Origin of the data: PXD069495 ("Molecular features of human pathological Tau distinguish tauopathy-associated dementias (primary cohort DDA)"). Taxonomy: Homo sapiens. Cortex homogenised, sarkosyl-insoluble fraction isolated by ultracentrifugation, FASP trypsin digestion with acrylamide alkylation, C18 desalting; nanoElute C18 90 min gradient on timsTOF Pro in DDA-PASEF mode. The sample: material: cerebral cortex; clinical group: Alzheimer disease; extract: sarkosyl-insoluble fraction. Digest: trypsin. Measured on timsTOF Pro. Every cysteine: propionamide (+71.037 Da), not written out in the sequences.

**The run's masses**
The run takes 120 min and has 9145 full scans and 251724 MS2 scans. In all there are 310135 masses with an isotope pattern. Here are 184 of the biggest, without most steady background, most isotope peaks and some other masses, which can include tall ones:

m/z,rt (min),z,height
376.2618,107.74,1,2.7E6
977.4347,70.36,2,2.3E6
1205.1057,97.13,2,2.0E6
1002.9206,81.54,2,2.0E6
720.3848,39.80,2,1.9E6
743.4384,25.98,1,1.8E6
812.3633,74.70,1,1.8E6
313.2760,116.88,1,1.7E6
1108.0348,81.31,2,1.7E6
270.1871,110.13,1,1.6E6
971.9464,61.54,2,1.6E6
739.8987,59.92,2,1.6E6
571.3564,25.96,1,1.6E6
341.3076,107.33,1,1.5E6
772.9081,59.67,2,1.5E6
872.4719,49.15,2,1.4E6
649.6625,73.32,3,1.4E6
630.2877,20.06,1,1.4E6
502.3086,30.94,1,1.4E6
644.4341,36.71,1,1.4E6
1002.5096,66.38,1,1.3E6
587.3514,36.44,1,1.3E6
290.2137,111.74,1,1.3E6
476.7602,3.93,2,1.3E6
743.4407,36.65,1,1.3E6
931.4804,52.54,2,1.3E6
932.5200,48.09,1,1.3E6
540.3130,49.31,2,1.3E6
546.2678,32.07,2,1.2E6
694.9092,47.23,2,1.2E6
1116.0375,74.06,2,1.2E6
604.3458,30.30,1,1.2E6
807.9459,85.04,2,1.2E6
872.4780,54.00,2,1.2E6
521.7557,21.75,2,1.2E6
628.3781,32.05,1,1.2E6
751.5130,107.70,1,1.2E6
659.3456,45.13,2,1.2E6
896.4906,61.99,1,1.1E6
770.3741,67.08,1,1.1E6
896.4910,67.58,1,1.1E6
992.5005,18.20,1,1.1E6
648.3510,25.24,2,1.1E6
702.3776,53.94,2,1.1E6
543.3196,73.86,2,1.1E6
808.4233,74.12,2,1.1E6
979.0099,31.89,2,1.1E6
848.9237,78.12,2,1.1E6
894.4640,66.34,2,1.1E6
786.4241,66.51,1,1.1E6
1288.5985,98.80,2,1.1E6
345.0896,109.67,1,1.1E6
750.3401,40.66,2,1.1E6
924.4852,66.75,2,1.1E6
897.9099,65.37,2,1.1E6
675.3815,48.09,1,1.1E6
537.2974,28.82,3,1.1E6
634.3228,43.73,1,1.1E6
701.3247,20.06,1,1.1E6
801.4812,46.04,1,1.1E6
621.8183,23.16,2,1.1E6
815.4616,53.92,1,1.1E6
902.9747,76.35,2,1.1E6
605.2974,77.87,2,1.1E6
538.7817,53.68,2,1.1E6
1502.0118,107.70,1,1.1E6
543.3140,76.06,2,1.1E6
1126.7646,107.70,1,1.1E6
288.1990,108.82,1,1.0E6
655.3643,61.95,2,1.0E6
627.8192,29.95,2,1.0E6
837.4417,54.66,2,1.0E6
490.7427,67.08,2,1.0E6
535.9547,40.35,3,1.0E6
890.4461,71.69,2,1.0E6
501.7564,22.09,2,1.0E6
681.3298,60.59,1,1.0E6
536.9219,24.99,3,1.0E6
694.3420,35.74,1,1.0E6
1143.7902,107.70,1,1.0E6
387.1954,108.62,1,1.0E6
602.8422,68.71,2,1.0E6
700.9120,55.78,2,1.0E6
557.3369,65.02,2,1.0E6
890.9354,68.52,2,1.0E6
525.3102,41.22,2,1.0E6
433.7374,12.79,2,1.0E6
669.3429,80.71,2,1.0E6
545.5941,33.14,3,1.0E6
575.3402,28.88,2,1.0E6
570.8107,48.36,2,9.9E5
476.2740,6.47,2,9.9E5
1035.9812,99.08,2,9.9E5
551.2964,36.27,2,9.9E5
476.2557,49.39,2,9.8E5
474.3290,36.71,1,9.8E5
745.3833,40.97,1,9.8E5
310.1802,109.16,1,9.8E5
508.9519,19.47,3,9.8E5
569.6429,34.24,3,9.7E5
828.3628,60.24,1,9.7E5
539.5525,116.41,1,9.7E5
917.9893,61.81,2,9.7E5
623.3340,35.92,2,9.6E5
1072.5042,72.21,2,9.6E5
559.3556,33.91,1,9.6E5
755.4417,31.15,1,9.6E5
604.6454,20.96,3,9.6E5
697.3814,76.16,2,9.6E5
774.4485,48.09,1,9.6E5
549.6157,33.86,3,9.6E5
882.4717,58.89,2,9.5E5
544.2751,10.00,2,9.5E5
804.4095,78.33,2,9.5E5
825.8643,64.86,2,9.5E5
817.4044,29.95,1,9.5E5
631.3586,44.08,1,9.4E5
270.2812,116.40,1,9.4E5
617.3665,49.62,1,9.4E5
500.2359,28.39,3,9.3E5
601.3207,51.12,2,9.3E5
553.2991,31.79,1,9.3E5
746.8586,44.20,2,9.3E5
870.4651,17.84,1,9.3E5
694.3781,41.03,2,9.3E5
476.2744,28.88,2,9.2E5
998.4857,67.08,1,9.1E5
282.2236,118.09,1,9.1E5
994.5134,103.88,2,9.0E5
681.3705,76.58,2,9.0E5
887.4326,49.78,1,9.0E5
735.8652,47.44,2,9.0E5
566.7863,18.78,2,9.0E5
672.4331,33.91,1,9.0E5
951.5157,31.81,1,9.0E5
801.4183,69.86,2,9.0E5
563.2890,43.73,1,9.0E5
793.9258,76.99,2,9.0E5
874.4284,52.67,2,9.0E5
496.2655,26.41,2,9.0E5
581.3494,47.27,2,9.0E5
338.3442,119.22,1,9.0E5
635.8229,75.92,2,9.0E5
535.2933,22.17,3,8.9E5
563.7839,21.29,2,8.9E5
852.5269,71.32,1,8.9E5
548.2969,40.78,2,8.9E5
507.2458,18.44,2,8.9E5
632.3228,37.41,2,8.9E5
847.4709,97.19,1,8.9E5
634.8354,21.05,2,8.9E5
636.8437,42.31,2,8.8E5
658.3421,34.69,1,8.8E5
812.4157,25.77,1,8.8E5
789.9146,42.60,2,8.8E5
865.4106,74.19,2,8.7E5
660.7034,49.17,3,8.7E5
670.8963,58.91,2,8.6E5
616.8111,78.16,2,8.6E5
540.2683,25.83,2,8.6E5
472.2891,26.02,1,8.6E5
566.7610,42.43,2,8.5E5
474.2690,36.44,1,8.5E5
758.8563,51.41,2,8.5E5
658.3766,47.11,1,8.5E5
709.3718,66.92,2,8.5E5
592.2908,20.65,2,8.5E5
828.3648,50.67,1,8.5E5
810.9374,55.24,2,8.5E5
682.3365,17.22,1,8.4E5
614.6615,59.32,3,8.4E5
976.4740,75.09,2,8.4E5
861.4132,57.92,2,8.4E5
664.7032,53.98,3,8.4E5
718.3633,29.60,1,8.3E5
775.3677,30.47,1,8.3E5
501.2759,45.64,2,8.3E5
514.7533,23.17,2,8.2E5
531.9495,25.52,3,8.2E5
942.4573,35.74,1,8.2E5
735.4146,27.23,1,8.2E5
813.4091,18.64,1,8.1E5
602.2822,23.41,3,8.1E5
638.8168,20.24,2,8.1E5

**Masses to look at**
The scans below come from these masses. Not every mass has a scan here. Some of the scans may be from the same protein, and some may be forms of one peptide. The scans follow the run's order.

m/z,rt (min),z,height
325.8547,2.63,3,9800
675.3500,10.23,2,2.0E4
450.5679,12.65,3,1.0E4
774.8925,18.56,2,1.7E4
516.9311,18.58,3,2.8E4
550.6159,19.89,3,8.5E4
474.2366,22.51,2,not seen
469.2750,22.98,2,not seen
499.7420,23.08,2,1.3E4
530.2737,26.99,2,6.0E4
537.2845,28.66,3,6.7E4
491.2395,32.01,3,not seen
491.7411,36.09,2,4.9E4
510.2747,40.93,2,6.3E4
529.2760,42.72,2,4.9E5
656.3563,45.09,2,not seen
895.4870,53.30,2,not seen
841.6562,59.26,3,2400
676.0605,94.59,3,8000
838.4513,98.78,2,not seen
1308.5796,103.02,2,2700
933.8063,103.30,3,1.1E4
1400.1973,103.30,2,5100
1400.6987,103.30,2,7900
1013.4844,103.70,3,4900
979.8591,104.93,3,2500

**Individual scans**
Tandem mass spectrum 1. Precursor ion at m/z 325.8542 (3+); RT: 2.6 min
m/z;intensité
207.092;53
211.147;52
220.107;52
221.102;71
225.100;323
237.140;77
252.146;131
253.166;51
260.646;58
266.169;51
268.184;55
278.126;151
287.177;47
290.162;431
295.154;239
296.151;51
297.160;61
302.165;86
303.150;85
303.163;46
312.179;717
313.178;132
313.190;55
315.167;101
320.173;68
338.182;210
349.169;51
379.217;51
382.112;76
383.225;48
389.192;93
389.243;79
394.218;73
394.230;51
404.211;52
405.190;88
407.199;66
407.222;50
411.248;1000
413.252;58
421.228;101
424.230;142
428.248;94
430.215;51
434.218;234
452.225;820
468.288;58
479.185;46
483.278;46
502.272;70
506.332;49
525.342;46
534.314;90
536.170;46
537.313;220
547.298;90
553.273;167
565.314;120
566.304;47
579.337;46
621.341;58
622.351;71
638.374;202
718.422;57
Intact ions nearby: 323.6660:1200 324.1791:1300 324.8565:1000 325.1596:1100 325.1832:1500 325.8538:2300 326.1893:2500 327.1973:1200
Match: HSLNIVHR
Certainty: confident, 98%
Could also be: n/a
From: Serine/threonine-protein kinase DCLK1 (DCLK1, O15075) (or a close relative)
Explained peaks:
225.100: b(2)+
295.154: y(2)-NH3+
312.179: y(2)+
315.167: int SLN
338.182: b(3)+
394.218: y(3)-NH3+
411.248: y(3)+
424.230: a(4)+
434.218: b(4)-H2O+
452.225: b(4)+
537.313: a(5)+
547.298: b(5)-H2O+
565.314: b(5)+
621.341: y(5)-NH3+
638.374: y(5)+

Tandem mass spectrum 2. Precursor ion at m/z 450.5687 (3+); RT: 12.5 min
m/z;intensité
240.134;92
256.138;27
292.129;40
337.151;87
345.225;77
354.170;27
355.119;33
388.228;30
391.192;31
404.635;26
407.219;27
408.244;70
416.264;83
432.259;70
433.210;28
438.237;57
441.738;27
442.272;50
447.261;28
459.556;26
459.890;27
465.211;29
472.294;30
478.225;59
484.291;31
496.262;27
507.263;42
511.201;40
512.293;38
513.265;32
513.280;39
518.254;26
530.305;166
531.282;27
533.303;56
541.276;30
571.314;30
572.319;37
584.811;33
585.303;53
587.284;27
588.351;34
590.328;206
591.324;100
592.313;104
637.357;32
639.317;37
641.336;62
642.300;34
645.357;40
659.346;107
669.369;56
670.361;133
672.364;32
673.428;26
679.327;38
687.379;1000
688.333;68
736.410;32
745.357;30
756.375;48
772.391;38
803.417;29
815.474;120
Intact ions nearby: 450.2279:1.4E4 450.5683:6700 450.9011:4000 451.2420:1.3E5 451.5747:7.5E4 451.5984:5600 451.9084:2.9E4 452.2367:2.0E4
Match: YQDQKPGTSGLR
Certainty: confident, 99%
Could also be: n/a
From: Phosphoglucomutase-1 (PGM1, P36871)
Explained peaks:
292.129: b(2)+
345.225: y(3)+
408.244: y(8)++
432.259: y(4)+
513.265: int PGTSGL
533.303: y(5)+
572.319: y(6)-H2O+
584.811: y(11)-H2O++
585.303: y(11)-NH3++
590.328: y(6)+
669.369: y(7)-H2O+
670.361: y(7)-NH3+
687.379: y(7)+
815.474: y(8)+

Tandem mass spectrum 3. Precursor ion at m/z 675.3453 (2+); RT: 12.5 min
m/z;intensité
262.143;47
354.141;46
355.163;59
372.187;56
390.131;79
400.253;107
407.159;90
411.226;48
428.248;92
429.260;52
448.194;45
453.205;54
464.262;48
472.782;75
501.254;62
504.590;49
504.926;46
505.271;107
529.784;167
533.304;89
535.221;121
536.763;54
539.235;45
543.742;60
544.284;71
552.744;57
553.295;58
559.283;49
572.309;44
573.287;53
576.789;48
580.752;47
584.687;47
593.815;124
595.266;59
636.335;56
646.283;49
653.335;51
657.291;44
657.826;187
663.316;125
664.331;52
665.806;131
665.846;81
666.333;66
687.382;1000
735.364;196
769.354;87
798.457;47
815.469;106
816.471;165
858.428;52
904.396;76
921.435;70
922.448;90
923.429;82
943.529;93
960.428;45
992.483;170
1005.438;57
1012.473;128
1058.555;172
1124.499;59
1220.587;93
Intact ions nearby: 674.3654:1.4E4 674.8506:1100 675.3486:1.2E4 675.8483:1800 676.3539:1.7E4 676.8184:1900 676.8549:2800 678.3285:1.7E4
The same neutral mass as scan 2, in a different charge state and at about the same time. Shared peaks include that scan's y(5)+, y(7)+ and y(8)+.
Match: YQDQKPGTSGLR
Certainty: confident, 99%
Could also be: n/a
From: Phosphoglucomutase-1 (PGM1, P36871)
Explained peaks:
372.187: int DQK
390.131: b(3)-NH3+
407.159: b(3)+
529.784: y(10)++
533.304: y(5)+
535.221: b(4)+
572.309: y(6)-H2O+
593.815: y(11)++
646.283: b(5)-NH3+
663.316: b(5)+
666.333: p-H2O++
687.382: y(7)+
798.457: y(8)-NH3+
815.469: y(8)+
943.529: y(9)+
1058.555: y(10)+

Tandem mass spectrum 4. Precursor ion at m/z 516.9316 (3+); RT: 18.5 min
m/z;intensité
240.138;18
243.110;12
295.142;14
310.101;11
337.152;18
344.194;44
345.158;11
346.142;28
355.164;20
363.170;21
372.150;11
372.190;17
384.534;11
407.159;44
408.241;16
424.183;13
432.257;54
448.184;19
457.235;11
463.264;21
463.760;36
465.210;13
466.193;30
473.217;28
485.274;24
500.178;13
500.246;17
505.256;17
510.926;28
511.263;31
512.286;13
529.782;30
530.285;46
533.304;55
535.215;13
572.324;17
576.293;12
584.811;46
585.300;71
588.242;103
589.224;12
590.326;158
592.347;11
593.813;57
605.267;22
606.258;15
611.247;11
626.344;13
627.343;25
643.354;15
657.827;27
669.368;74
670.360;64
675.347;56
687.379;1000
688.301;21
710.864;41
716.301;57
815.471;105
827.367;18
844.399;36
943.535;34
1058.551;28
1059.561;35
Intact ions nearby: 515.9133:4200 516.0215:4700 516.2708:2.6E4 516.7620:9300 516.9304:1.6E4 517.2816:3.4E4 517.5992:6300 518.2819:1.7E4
Compared with scan 2, the neutral mass is about 199.09 Da heavier. The peaks in common include that scan's y(4)+, y(5)+, y(6)+, y(7)+, y(8)+ and y(8)++.
Match: QAYQDQKPGTSGLR
Certainty: confident, 99%
Could also be: n/a
From: Phosphoglucomutase-1 (PGM1, P36871)
Explained peaks:
344.194: y(7)++
345.158: b(3)-H2O+
346.142: b(3)-NH3+
363.170: b(3)+
372.150: int QDQ
372.190: int DQK
407.159: int YQD
408.241: y(8)++
432.257: y(4)+
463.264: y(9)-H2O++
463.760: y(9)-NH3++
473.217: b(4)-H2O+
500.246: int QDQK
510.926: p-H2O+++
511.263: p-NH3+++
529.782: y(10)++
533.304: y(5)+
535.215: int YQDQ
572.324: y(6)-H2O+
584.811: y(11)-H2O++
585.300: y(11)-NH3++
588.242: b(5)-H2O+
589.224: b(5)-NH3+
590.326: y(6)+
593.813: y(11)++
606.258: b(5)+
669.368: y(7)-H2O+
670.360: y(7)-NH3+
675.347: y(12)++
687.379: y(7)+
710.864: y(13)++
716.301: b(6)-H2O+
815.471: y(8)+
844.399: b(7)-H2O+
943.535: y(9)+
1058.551: y(10)+
1059.561: y(10)+ isotope

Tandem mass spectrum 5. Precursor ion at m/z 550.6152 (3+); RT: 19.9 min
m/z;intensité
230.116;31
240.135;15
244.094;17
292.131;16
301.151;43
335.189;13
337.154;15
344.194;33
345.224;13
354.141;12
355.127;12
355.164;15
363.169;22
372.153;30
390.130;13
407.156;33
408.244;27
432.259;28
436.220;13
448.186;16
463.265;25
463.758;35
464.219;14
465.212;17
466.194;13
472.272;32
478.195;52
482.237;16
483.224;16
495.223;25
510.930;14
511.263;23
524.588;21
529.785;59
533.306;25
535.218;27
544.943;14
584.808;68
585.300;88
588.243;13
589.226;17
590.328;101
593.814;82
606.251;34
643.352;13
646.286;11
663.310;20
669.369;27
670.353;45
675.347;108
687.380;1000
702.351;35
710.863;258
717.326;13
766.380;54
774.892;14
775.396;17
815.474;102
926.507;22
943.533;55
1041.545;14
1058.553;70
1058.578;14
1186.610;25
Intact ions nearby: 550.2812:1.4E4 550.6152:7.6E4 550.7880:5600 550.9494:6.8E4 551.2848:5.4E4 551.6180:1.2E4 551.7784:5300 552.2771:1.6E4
Relative to scan 4, this peptide measures about 101.05 Da heavier. Recurring here: scan 4's y(8)+, y(8)++, y(9)+, y(10)+, y(10)++, y(11)++, y(12)++ and y(13)++. Shifted by that mass: that scan's b(3)+ to 464.219 (b(4)+ here).
Match: TQAYQDQKPGTSGLR
Certainty: confident, 99%
Could also be: n/a
From: Phosphoglucomutase-1 (PGM1, P36871)
Explained peaks:
230.116: b(2)+
244.094: int QD
292.131: int YQ
301.151: b(3)+
335.189: y(7)-H2O++
344.194: y(7)++
345.224: y(3)+
363.169: int QAY
372.153: int QDQ
407.156: int YQD
408.244: y(8)++
432.259: y(4)+
436.220: a(4)+
463.265: y(9)-H2O++
463.758: y(9)-NH3++
464.219: b(4)+
472.272: y(9)++
478.195: int AYQD
482.237: b(8)++
529.785: y(10)++
533.306: y(5)+
535.218: int YQDQ
544.943: p-NH3+++
584.808: y(11)-H2O++
585.300: y(11)-NH3++
590.328: y(6)+
593.814: y(11)++
669.369: y(7)-H2O+
670.353: y(7)-NH3+
675.347: y(12)++
687.380: y(7)+
702.351: y(13)-NH3++
710.863: y(13)++
766.380: y(14)-NH3++
774.892: y(14)++
775.396: y(14)++ isotope
815.474: y(8)+
926.507: y(9)-NH3+
943.533: y(9)+
1041.545: y(10)-NH3+
1058.553: y(10)+
1186.610: y(11)+

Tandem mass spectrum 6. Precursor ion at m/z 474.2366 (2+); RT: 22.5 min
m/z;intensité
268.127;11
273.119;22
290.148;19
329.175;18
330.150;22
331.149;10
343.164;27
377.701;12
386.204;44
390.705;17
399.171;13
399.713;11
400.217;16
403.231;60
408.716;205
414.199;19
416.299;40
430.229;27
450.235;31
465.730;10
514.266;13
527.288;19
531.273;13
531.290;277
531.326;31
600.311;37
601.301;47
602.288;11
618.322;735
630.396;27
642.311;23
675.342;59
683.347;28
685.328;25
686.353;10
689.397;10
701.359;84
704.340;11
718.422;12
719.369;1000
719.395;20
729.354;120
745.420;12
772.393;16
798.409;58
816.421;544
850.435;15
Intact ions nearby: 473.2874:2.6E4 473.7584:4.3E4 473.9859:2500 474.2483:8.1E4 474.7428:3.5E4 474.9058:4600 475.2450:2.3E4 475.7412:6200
Match: MPTSGALDR
Certainty: confident, 99%
Could also be: n/a
From: Phosphoglucomutase-1 (PGM1, P36871)
Explained peaks:
273.119: y(2)-NH3+
290.148: y(2)+
330.150: b(3)+
343.164: int PTSG
386.204: y(3)-NH3+
399.171: b(4)-H2O+
399.713: y(8)-H2O++
403.231: y(3)+
408.716: y(8)++
414.199: int PTSGA
514.266: y(5)-NH3+
531.290: y(5)+
600.311: y(6)-H2O+
601.301: y(6)-NH3+
618.322: y(6)+
701.359: y(7)-H2O+
719.369: y(7)+
798.409: y(8)-H2O+
816.421: y(8)+

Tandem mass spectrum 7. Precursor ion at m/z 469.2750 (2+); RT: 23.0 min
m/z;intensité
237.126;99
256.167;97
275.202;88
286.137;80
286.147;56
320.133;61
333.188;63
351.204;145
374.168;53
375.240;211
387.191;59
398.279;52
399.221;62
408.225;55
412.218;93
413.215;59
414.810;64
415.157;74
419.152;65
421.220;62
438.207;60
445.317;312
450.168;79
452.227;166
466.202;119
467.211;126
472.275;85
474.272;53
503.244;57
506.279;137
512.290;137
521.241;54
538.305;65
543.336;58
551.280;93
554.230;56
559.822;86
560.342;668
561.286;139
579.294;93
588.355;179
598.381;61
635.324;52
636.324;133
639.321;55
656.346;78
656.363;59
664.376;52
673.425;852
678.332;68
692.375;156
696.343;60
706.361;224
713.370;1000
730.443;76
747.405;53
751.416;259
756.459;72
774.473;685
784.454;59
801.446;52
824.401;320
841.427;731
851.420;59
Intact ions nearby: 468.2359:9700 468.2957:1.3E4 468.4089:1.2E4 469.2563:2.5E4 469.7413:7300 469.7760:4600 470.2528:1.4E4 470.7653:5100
Match: YTIDGLKK
Certainty: confident, 99%
Could also be: n/a
From: Serine/threonine-protein kinase DCLK1 (DCLK1, O15075)
Explained peaks:
237.126: a(2)+
387.191: int TIDG
445.317: y(4)+
560.342: y(5)+
673.425: y(6)+
756.459: y(7)-H2O+
774.473: y(7)+

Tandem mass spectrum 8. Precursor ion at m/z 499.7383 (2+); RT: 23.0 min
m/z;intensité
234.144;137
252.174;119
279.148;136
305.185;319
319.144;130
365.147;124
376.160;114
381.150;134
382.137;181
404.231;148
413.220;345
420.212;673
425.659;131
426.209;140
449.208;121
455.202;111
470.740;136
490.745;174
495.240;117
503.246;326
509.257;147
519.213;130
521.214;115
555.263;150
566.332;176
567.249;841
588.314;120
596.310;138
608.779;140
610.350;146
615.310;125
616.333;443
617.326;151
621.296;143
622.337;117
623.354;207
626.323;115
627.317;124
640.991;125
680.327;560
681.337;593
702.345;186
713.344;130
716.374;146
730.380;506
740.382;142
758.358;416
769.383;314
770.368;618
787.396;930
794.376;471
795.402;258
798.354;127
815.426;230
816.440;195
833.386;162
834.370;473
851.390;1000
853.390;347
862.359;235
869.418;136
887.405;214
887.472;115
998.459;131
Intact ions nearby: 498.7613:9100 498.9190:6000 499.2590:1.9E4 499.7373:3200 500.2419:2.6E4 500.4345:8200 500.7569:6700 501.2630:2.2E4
Match: FGNLM[Oxidation]DASK
Certainty: confident, 99%
Could also be: n/a
From: Phosphoglucomutase-1 (PGM1, P36871)
Explained peaks:
234.144: y(2)+
305.185: y(3)+
319.144: b(3)+
420.212: y(4)+
426.209: y(8)++
503.246: y(5)-CH4SO+
567.249: y(5)+
616.333: y(6)-CH4SO+
680.327: y(6)+
730.380: y(7)-CH4SO+
787.396: y(8)-CH4SO+
794.376: y(7)+
833.386: y(8)-H2O+
834.370: y(8)-NH3+
851.390: y(8)+

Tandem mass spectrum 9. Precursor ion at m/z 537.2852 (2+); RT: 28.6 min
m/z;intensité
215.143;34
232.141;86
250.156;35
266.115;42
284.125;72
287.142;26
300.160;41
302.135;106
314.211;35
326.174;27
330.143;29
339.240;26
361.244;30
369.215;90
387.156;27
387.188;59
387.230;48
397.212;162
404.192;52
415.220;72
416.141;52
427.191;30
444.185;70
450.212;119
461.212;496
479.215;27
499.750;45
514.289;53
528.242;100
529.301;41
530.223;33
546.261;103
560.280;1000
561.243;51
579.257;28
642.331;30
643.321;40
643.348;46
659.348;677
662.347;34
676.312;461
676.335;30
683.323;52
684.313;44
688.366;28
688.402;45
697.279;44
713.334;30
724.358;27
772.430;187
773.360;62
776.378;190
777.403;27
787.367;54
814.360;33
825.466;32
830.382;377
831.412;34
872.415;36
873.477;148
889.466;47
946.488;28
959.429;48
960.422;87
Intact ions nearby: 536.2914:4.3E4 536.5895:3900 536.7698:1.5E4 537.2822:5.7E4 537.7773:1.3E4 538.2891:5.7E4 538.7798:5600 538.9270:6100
Match: EATLVVGGDGR
Certainty: confident, 99%
Could also be: n/a
From: Phosphoglucomutase-1 (PGM1, P36871)
Explained peaks:
232.141: y(2)+
284.125: b(3)-H2O+
302.135: b(3)+
330.143: y(3)-NH3+
397.212: b(4)-H2O+
404.192: y(4)+
415.220: b(4)+
444.185: y(5)-NH3+
461.212: y(5)+
514.289: b(5)+
560.280: y(6)+
659.348: y(7)+
772.430: y(8)+
873.477: y(9)+

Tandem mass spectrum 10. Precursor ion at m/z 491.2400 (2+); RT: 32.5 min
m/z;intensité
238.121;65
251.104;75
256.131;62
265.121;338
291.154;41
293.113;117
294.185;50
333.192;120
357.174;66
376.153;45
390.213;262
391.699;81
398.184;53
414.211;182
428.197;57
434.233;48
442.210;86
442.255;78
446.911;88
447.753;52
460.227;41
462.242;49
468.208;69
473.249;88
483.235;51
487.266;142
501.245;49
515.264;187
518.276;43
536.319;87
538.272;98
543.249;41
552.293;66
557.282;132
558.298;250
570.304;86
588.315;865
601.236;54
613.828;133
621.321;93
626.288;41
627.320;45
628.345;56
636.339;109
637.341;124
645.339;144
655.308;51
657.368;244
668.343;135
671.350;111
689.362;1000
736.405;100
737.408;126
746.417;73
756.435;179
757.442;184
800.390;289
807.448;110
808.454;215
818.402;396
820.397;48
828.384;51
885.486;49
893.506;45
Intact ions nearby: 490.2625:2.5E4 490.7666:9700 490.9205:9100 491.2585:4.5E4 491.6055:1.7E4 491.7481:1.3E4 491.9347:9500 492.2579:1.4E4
Match: YETPTGWK
Certainty: confident, 99%
Could also be: n/a
From: Phosphoglucomutase-1 (PGM1, P36871)
Explained peaks:
256.131: int PTG
265.121: a(2)+
293.113: b(2)+
333.192: y(2)+
357.174: int TPTG
376.153: b(3)-H2O+
390.213: y(3)+
442.210: int PTGW
473.249: y(4)-H2O+
570.304: y(5)-H2O+
588.315: y(5)+
671.350: y(6)-H2O+
689.362: y(6)+
800.390: y(7)-H2O+
818.402: y(7)+

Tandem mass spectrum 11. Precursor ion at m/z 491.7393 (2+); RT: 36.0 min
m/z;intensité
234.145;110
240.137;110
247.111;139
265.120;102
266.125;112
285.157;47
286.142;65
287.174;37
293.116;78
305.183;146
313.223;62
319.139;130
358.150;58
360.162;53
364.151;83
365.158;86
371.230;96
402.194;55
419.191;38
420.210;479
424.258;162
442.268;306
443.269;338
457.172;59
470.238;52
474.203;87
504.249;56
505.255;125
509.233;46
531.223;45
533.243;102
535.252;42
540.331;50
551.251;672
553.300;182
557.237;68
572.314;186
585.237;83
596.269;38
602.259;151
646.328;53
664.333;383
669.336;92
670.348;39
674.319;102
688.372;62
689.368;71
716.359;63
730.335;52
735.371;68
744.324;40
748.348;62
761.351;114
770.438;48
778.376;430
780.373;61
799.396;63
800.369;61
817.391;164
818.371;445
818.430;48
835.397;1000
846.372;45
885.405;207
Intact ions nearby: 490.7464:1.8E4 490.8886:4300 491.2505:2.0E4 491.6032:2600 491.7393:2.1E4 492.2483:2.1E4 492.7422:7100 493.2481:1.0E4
Against scan 8, this peptide measures about 16.00 Da lighter. The peaks in common include scan 8's b(3)+, y(2)+, y(3)+ and y(4)+. Moved by the same mass: that scan's y(5)+ to 551.251, y(6)+ to 664.333, y(7)+ to 778.376, y(8)+ to 835.397.
Match: FGNLMDASK
Certainty: confident, 99%
Could also be: n/a
From: Phosphoglucomutase-1 (PGM1, P36871)
Explained peaks:
234.145: y(2)+
285.157: int GNL
287.174: y(3)-H2O+
305.183: y(3)+
319.139: b(3)+
360.162: int LMD
402.194: y(4)-H2O+
420.210: y(4)+
474.203: int NLMD
533.243: y(5)-H2O+
551.251: y(5)+
646.328: y(6)-H2O+
664.333: y(6)+
761.351: y(7)-NH3+
778.376: y(7)+
817.391: y(8)-H2O+
818.371: y(8)-NH3+
835.397: y(8)+

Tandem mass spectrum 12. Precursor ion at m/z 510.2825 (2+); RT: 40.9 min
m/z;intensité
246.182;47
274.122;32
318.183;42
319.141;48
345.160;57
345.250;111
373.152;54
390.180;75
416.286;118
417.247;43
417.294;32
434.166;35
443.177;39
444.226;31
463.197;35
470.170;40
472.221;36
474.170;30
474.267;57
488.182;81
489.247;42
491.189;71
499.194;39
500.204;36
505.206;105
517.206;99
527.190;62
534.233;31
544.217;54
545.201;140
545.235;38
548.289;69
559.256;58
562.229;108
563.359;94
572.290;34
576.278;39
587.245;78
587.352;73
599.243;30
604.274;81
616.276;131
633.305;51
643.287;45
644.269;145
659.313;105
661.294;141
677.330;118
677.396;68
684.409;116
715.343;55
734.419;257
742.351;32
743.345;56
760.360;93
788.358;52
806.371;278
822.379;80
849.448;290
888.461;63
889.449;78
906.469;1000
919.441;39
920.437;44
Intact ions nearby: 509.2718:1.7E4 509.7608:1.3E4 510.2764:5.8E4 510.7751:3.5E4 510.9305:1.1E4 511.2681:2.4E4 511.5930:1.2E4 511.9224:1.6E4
Match: IGDGNFAVVK
Certainty: confident, 99%
Could also be: n/a
From: Serine/threonine-protein kinase DCLK1 (DCLK1, O15075) (or a close relative)
Explained peaks:
246.182: y(2)+
318.183: int FAV
319.141: int GNF
345.250: y(3)+
390.180: int GNFA
416.286: y(4)+
434.166: int DGNF
563.359: y(5)+
576.278: a(6)+
587.245: b(6)-NH3+
604.274: b(6)+
677.396: y(6)+
734.419: y(7)+
849.448: y(8)+
888.461: y(9)-H2O+
889.449: y(9)-NH3+
906.469: y(9)+

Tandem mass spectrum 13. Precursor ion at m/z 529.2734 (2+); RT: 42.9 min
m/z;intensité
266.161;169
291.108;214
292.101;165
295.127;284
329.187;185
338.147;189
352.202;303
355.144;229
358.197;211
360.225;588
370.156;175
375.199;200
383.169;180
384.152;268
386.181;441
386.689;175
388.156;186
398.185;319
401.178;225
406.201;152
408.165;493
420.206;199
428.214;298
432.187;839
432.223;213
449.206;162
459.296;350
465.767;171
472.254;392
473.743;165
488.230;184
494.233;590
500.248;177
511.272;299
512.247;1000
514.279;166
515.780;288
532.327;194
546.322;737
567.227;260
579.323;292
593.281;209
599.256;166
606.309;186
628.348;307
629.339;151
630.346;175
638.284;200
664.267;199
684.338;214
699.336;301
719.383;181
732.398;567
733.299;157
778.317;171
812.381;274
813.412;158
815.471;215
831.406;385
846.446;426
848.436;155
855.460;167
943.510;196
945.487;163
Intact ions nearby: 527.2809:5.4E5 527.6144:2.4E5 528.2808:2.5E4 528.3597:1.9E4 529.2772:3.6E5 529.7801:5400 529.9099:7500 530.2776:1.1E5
Match: NPNWSVNVK
Certainty: confident, 99%
Could also be: n/a
From: Serine/threonine-protein kinase DCLK1 (DCLK1, O15075) (or a close relative)
Explained peaks:
358.197: y(6)-NH3++
360.225: y(3)+
398.185: int PNW
459.296: y(4)+
472.254: y(8)++
546.322: y(5)+
599.256: b(5)+
732.398: y(6)+
812.381: b(7)+
846.446: y(7)+
943.510: y(8)+

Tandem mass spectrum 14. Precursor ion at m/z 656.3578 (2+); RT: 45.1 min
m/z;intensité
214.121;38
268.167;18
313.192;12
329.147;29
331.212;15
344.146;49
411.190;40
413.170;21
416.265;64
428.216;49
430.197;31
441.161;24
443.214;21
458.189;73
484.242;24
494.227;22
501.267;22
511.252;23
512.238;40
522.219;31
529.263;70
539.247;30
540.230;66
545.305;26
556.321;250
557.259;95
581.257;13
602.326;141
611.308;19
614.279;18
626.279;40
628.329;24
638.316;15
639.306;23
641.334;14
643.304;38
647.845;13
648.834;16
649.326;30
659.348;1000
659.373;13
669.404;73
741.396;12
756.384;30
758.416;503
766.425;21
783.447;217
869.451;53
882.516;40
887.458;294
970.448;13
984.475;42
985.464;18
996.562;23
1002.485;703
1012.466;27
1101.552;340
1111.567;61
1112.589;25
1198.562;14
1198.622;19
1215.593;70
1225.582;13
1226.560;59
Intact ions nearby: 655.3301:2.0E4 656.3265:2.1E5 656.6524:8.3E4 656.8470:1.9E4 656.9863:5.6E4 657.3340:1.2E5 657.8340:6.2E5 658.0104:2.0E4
Match: LSDNVNLPQGVR
Certainty: confident, 99%
Could also be: n/a
From: Serine/threonine-protein kinase DCLK1 (DCLK1, O15075) (or a close relative)
Explained peaks:
331.212: y(3)+
413.170: b(4)-NH3+
430.197: b(4)+
501.267: a(5)+
511.252: b(5)-H2O+
512.238: b(5)-NH3+
529.263: b(5)+
556.321: y(5)+
626.279: b(6)-NH3+
643.304: b(6)+
647.845: p-NH3++
669.404: y(6)+
756.384: b(7)+
766.425: y(7)-NH3+
783.447: y(7)+
882.516: y(8)+
996.562: y(9)+
1198.622: y(11)+

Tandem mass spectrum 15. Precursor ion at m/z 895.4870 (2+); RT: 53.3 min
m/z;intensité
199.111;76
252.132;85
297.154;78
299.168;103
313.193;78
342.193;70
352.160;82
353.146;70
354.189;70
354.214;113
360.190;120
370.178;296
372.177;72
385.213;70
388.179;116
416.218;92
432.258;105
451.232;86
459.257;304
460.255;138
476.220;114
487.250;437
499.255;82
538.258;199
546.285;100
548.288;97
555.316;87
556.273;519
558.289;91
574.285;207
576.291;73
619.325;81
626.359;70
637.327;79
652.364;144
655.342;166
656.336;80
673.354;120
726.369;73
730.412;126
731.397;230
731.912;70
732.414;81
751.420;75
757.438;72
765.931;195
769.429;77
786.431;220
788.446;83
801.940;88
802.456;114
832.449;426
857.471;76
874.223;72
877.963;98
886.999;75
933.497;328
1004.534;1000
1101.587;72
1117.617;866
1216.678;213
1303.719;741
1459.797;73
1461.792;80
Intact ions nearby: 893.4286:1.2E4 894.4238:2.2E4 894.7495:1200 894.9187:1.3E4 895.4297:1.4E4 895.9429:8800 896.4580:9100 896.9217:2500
Match: STAAGVSVIATTALDKER
Certainty: confident, 99%
Could also be: n/a
From: Serine/threonine-protein kinase DCLK1 (DCLK1, O15075)
Explained peaks:
360.190: a(5)+
370.178: b(5)-H2O+
388.179: b(5)+
432.258: y(3)+
459.257: a(6)+
487.250: b(6)+
546.285: a(7)+
556.273: b(7)-H2O+
574.285: b(7)+
652.364: y(12)++
655.342: b(8)-H2O+
673.354: b(8)+
730.412: y(14)++
731.397: y(6)+
765.931: y(15)++
786.431: b(9)+
832.449: y(7)+
857.471: b(10)+
933.497: y(8)+
1004.534: y(9)+
1117.617: y(10)+
1216.678: y(11)+
1303.719: y(12)+
1459.797: y(14)+

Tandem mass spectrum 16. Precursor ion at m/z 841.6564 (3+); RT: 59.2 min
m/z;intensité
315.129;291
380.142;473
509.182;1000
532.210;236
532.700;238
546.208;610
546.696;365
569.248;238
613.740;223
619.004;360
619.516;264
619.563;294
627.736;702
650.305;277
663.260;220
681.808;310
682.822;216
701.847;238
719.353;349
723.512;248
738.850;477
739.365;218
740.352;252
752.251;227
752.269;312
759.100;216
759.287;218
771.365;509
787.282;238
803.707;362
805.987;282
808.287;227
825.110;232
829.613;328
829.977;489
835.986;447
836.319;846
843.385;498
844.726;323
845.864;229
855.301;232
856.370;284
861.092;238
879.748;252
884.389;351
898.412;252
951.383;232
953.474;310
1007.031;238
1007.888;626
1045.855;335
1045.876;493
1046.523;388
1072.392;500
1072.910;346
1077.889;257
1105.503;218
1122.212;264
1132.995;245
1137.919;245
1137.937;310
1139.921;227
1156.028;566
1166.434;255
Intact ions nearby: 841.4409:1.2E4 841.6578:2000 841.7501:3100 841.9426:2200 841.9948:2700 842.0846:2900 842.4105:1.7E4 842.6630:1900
Match: [Gln->pyro-Glu]-QHMENEMAHYACDCWDAESK
Certainty: fairly confident, 90%
Could also be: n/a
From: Glycine--tRNA ligase (GARS1, P41250)
Explained peaks:
380.142: b(3)+
509.182: b(4)+
546.208: b(9)++
627.736: b(10)++
663.260: b(11)++
752.269: b(6)+
835.986: p-NH3+++
836.319: p-NH3+++ isotope
1007.888: y(16)++
1072.392: y(17)++
1137.937: y(18)++

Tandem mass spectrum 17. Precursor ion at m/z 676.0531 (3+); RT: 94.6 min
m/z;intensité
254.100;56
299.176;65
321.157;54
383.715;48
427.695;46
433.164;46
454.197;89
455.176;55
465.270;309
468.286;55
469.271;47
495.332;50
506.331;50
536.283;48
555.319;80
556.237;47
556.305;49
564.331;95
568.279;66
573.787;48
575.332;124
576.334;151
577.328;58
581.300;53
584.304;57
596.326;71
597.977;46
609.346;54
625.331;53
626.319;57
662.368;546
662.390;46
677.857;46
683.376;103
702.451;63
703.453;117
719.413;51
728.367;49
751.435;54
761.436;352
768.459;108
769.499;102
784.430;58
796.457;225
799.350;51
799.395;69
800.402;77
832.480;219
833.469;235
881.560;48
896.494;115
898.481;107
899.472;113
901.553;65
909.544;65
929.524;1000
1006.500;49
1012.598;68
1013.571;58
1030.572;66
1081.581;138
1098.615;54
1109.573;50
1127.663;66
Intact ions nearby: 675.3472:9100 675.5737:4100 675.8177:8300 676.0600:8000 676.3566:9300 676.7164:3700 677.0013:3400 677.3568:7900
Match: LVIGQN[Deamidated]GILSTPAVSCIIR
Certainty: fairly confident, 95%
Could also be: n/a
From: Phosphoglucomutase-1 (PGM1, P36871)
Explained peaks:
465.270: y(8)++
575.332: y(4)+
662.368: y(5)+
683.376: b(7)+
761.436: y(6)+
768.459: a(8)+
796.457: b(8)+
832.480: y(7)+
898.481: y(17)-H2O++
909.544: b(9)+
929.524: y(8)+
1013.571: p++
1030.572: y(9)+

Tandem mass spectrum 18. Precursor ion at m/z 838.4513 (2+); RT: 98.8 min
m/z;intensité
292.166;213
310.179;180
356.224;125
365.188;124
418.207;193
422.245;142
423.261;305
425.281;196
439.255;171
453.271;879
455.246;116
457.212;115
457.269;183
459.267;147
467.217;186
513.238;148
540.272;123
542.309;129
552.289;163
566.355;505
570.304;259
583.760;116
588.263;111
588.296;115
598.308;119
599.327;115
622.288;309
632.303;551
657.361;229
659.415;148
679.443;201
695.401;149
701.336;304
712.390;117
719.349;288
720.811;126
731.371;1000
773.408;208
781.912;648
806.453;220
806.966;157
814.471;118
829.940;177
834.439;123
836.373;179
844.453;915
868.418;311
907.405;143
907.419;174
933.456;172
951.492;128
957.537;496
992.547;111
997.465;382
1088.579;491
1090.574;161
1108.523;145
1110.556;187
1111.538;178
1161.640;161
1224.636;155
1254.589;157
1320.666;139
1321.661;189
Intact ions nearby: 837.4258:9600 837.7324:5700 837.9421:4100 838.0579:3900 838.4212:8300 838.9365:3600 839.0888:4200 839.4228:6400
Match: ELITMMLLVDVDQR
Certainty: confident, 99%
Could also be: n/a
From: Serine/threonine-protein kinase DCLK1 (DCLK1, O15075)
Explained peaks:
356.224: b(3)+
418.207: y(3)+
439.255: b(4)-H2O+
457.269: b(4)+
459.267: int LITM
570.304: b(5)-H2O+
632.303: y(5)+
701.336: b(6)-H2O+
719.349: b(6)+
731.371: y(6)+
829.940: p-NH3++
844.453: y(7)+
957.537: y(8)+
1088.579: y(9)+
1320.666: y(11)+
1321.661: y(11)+ isotope

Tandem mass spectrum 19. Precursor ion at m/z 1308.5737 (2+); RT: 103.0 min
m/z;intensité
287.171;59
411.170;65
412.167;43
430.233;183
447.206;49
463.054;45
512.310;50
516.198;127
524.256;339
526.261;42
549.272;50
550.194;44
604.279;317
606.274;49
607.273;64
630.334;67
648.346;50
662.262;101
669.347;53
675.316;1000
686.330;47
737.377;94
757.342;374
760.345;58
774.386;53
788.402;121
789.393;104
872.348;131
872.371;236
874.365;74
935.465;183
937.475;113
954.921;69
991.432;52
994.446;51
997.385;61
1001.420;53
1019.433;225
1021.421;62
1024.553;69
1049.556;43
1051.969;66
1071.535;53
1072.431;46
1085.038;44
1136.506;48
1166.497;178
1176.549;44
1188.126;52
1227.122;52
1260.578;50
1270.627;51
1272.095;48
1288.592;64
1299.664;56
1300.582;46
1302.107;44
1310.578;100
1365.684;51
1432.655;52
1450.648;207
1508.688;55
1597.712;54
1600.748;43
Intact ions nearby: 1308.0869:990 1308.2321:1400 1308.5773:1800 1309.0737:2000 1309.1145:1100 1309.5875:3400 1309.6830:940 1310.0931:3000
Match: [Gln->pyro-Glu]-QVMCLQDFFGDDDIFIACGPEK
Certainty: confident, 99%
Could also be: n/a
From: Serine/threonine-protein kinase DCLK1 (DCLK1, O15075)
Explained peaks:
430.233: y(4)+
516.198: b(4)+
604.279: y(5)+
675.316: y(6)+
757.342: b(6)+
788.402: y(7)+
872.371: b(7)+
935.465: y(8)+
994.446: y(17)++
1001.420: b(8)-H2O+
1019.433: b(8)+
1166.497: b(9)+
1260.578: y(11)-H2O+
1432.655: y(13)-H2O+
1450.648: y(13)+
1597.712: y(14)+

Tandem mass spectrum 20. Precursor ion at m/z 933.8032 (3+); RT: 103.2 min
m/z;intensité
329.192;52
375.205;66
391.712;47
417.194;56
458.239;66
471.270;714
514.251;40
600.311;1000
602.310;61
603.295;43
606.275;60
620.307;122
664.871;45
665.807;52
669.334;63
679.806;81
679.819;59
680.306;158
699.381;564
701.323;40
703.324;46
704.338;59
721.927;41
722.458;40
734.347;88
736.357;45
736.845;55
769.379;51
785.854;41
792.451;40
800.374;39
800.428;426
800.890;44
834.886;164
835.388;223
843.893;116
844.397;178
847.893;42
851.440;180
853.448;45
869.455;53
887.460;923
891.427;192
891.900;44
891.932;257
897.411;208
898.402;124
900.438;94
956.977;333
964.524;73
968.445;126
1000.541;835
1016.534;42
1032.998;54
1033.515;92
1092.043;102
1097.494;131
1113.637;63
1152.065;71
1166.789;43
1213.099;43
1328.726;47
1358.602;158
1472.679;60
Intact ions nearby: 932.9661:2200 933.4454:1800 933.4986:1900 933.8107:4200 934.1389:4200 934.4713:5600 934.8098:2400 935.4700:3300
Match: VFQSSANYAENFIQSIISTVEPAQR
Certainty: confident, 99%
Could also be: n/a
From: Phosphoglucomutase-1 (PGM1, P36871)
Explained peaks:
375.205: b(3)+
391.712: y(7)-H2O++
471.270: y(4)+
600.311: y(5)+
620.307: b(6)+
664.871: y(12)++
699.381: y(6)+
734.347: b(7)+
800.428: y(7)+
869.455: y(8)-H2O+
887.460: y(8)+
897.411: b(8)+
968.445: b(9)+
1000.541: y(9)+
1033.515: y(18)++
1097.494: b(10)+
1113.637: y(10)+
1213.099: y(22)++
1328.726: y(12)+
1358.602: b(12)+

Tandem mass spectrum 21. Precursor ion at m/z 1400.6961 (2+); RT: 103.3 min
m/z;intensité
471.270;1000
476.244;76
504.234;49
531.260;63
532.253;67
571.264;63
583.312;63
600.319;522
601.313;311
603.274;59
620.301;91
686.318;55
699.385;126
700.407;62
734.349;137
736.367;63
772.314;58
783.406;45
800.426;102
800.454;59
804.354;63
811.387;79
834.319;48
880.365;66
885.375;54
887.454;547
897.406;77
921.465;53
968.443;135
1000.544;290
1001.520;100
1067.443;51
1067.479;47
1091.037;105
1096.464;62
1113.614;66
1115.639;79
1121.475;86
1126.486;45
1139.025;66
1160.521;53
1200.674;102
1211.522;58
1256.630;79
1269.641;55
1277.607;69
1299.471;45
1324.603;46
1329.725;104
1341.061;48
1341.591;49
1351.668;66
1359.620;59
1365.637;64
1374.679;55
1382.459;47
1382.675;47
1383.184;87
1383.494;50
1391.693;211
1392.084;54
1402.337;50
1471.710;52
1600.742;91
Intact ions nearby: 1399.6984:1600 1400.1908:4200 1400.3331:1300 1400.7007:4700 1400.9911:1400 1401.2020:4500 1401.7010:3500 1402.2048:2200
Compared with scan 20, this peptide measures about 0.99 Da heavier. Recurring here: that scan's b(9)+, y(4)+, y(5)+, y(6)+, y(7)+, y(8)+, y(9)+ and y(10)+. Shifted by that mass: that scan's y(12)+ to 1329.725.
Match: VFQSSANYAENFIQ[Deamidated]SIISTVEPAQR
Certainty: tentative, 60%
Could also be: VFQSSANYAEN[Deamidated]FIQSIISTVEPAQR [doubtful, 20%]; VFQSSANYAENFIQSIISTVEPAQR isolated at M+1 [doubtful, 15%]
From: Phosphoglucomutase-1 (PGM1, P36871)
Explained peaks (first sequence):
471.270: y(4)+
531.260: b(5)-H2O+
600.319: y(5)+
603.274: b(6)-NH3+
620.301: b(6)+
699.385: y(6)+
734.349: b(7)+
783.406: y(7)-NH3+
800.426: y(7)+
887.454: y(8)+
897.406: b(8)+
968.443: b(9)+
1000.544: y(9)+
1091.037: y(19)++
1113.614: y(10)+
1200.674: y(11)+
1211.522: b(11)+
1277.607: y(23)++
1329.725: y(12)+
1341.591: b(12)-NH3+
1391.693: p-H2O++
1471.710: b(13)+
1600.742: b(14)+

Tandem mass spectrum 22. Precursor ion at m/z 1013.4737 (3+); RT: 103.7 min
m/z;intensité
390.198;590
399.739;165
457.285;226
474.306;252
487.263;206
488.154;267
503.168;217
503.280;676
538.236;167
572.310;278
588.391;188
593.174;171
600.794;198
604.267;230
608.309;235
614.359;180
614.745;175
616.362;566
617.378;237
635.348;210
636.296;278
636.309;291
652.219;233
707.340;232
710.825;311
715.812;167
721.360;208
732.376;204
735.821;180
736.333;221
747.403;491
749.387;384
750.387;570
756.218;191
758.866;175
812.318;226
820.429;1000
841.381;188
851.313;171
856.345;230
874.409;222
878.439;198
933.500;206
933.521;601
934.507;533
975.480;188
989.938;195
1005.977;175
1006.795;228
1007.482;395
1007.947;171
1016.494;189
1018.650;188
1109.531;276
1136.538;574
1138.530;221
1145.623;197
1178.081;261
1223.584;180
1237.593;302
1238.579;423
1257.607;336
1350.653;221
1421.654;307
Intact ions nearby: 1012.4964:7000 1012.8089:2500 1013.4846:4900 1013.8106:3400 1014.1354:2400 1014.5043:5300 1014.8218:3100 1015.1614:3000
Match: LVMEYLAICDECYITEMEMLLNEK
Certainty: confident, 98%
Could also be: n/a
From: Glycine--tRNA ligase (GARS1, P41250)
Explained peaks:
390.198: y(3)+
503.280: y(4)+
608.309: a(5)+
616.362: y(5)+
636.309: b(5)+
747.403: y(6)+
749.387: b(6)+
820.429: b(7)+
933.521: b(8)+
1007.482: y(8)+
1136.538: y(9)+
1237.593: y(10)+
1350.653: y(11)+

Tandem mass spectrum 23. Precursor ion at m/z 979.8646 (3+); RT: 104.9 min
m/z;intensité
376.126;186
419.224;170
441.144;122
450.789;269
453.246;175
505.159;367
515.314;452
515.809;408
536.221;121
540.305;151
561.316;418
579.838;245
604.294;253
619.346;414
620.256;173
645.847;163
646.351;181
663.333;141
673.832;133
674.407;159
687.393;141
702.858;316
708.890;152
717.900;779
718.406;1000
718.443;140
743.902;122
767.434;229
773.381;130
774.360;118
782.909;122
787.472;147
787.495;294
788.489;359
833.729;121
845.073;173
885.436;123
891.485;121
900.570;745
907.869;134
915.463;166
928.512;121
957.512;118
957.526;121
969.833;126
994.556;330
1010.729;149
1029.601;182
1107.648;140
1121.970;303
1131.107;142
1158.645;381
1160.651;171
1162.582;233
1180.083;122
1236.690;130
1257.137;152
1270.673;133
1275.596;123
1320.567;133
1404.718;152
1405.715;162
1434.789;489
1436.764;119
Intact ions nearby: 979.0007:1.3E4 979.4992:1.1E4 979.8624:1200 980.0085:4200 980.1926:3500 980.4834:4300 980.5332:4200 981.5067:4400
Match: HPNIVLLIEEMDVPTELYLVMELVK
Certainty: confident, 99%
Could also be: n/a
From: Serine/threonine-protein kinase DCLK1 (DCLK1, O15075)
Explained peaks:
450.789: b(8)++
505.159: int EEMD
515.314: b(9)++
561.316: b(5)+
579.838: b(10)++
604.294: int PTELY
619.346: y(5)+
674.407: b(6)+
702.858: b(12)++
708.890: y(12)-H2O++
717.900: y(12)++
718.406: y(6)+
767.434: y(13)++
787.472: b(7)+
900.570: b(8)+
994.556: y(8)+
1029.601: b(9)+
1107.648: y(9)+
1158.645: b(10)+
1236.690: y(10)+
1404.718: b(12)+
1405.715: b(12)+ isotope
1434.789: y(12)+

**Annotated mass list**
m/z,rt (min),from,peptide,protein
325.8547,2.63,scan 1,HSLNIVHR,DCLK1 (or a close relative)
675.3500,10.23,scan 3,YQDQKPGTSGLR,PGM1
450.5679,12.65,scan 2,YQDQKPGTSGLR,PGM1
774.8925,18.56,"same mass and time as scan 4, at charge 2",QAYQDQKPGTSGLR,PGM1
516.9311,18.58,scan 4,QAYQDQKPGTSGLR,PGM1
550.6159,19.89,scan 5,TQAYQDQKPGTSGLR,PGM1
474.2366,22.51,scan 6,MPTSGALDR,PGM1
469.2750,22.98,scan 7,YTIDGLKK,DCLK1
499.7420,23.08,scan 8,FGNLM[Oxidation]DASK,PGM1
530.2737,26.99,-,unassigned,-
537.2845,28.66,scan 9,EATLVVGGDGR,PGM1
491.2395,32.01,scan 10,YETPTGWK,PGM1
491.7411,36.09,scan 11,FGNLMDASK,PGM1
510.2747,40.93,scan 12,IGDGNFAVVK,DCLK1 (or a close relative)
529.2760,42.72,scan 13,NPNWSVNVK,DCLK1 (or a close relative)
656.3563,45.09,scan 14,LSDNVNLPQGVR,DCLK1 (or a close relative)
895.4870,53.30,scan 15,STAAGVSVIATTALDKER,DCLK1
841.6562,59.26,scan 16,[Gln->pyro-Glu]-QHMENEMAHYACDCWDAESK,GARS1
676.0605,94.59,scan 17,LVIGQN[Deamidated]GILSTPAVSCIIR,PGM1
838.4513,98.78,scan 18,ELITMMLLVDVDQR,DCLK1
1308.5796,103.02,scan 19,[Gln->pyro-Glu]-QVMCLQDFFGDDDIFIACGPEK,DCLK1
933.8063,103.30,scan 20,VFQSSANYAENFIQSIISTVEPAQR,PGM1
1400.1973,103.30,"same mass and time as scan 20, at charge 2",VFQSSANYAENFIQSIISTVEPAQR,PGM1
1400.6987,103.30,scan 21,VFQSSANYAENFIQ[Deamidated]SIISTVEPAQR (modification uncertain),PGM1
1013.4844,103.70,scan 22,LVMEYLAICDECYITEMEMLLNEK,GARS1
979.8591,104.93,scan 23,HPNIVLLIEEMDVPTELYLVMELVK,DCLK1

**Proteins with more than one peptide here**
- Scans 1, 7, 12, 13, 14, 15, 18, 19 and 23: 9 peptides of Serine/threonine-protein kinase DCLK1 (DCLK1, O15075). These scans cover residues 95-106, 109-116, 147-155, 241-262, 396-405, 445-469, 503-510, 622-635 and 677-694 of its 740 residues. 4 of the peptides could also come from a close relative.
- Scans 2, 3, 4, 5, 6, 8, 9, 10, 11, 17, 20 and 21: 9 peptides of Phosphoglucomutase-1 (PGM1, P36871). These scans cover residues 9-23, 28-52, 54-64, 86-104, 335-343, 353-360 and 362-370 of its 562 residues.
- Scans 16 and 22: 2 peptides of Glycine--tRNA ligase (GARS1, P41250). These scans cover residues 431-450 and 514-537 of its 739 residues.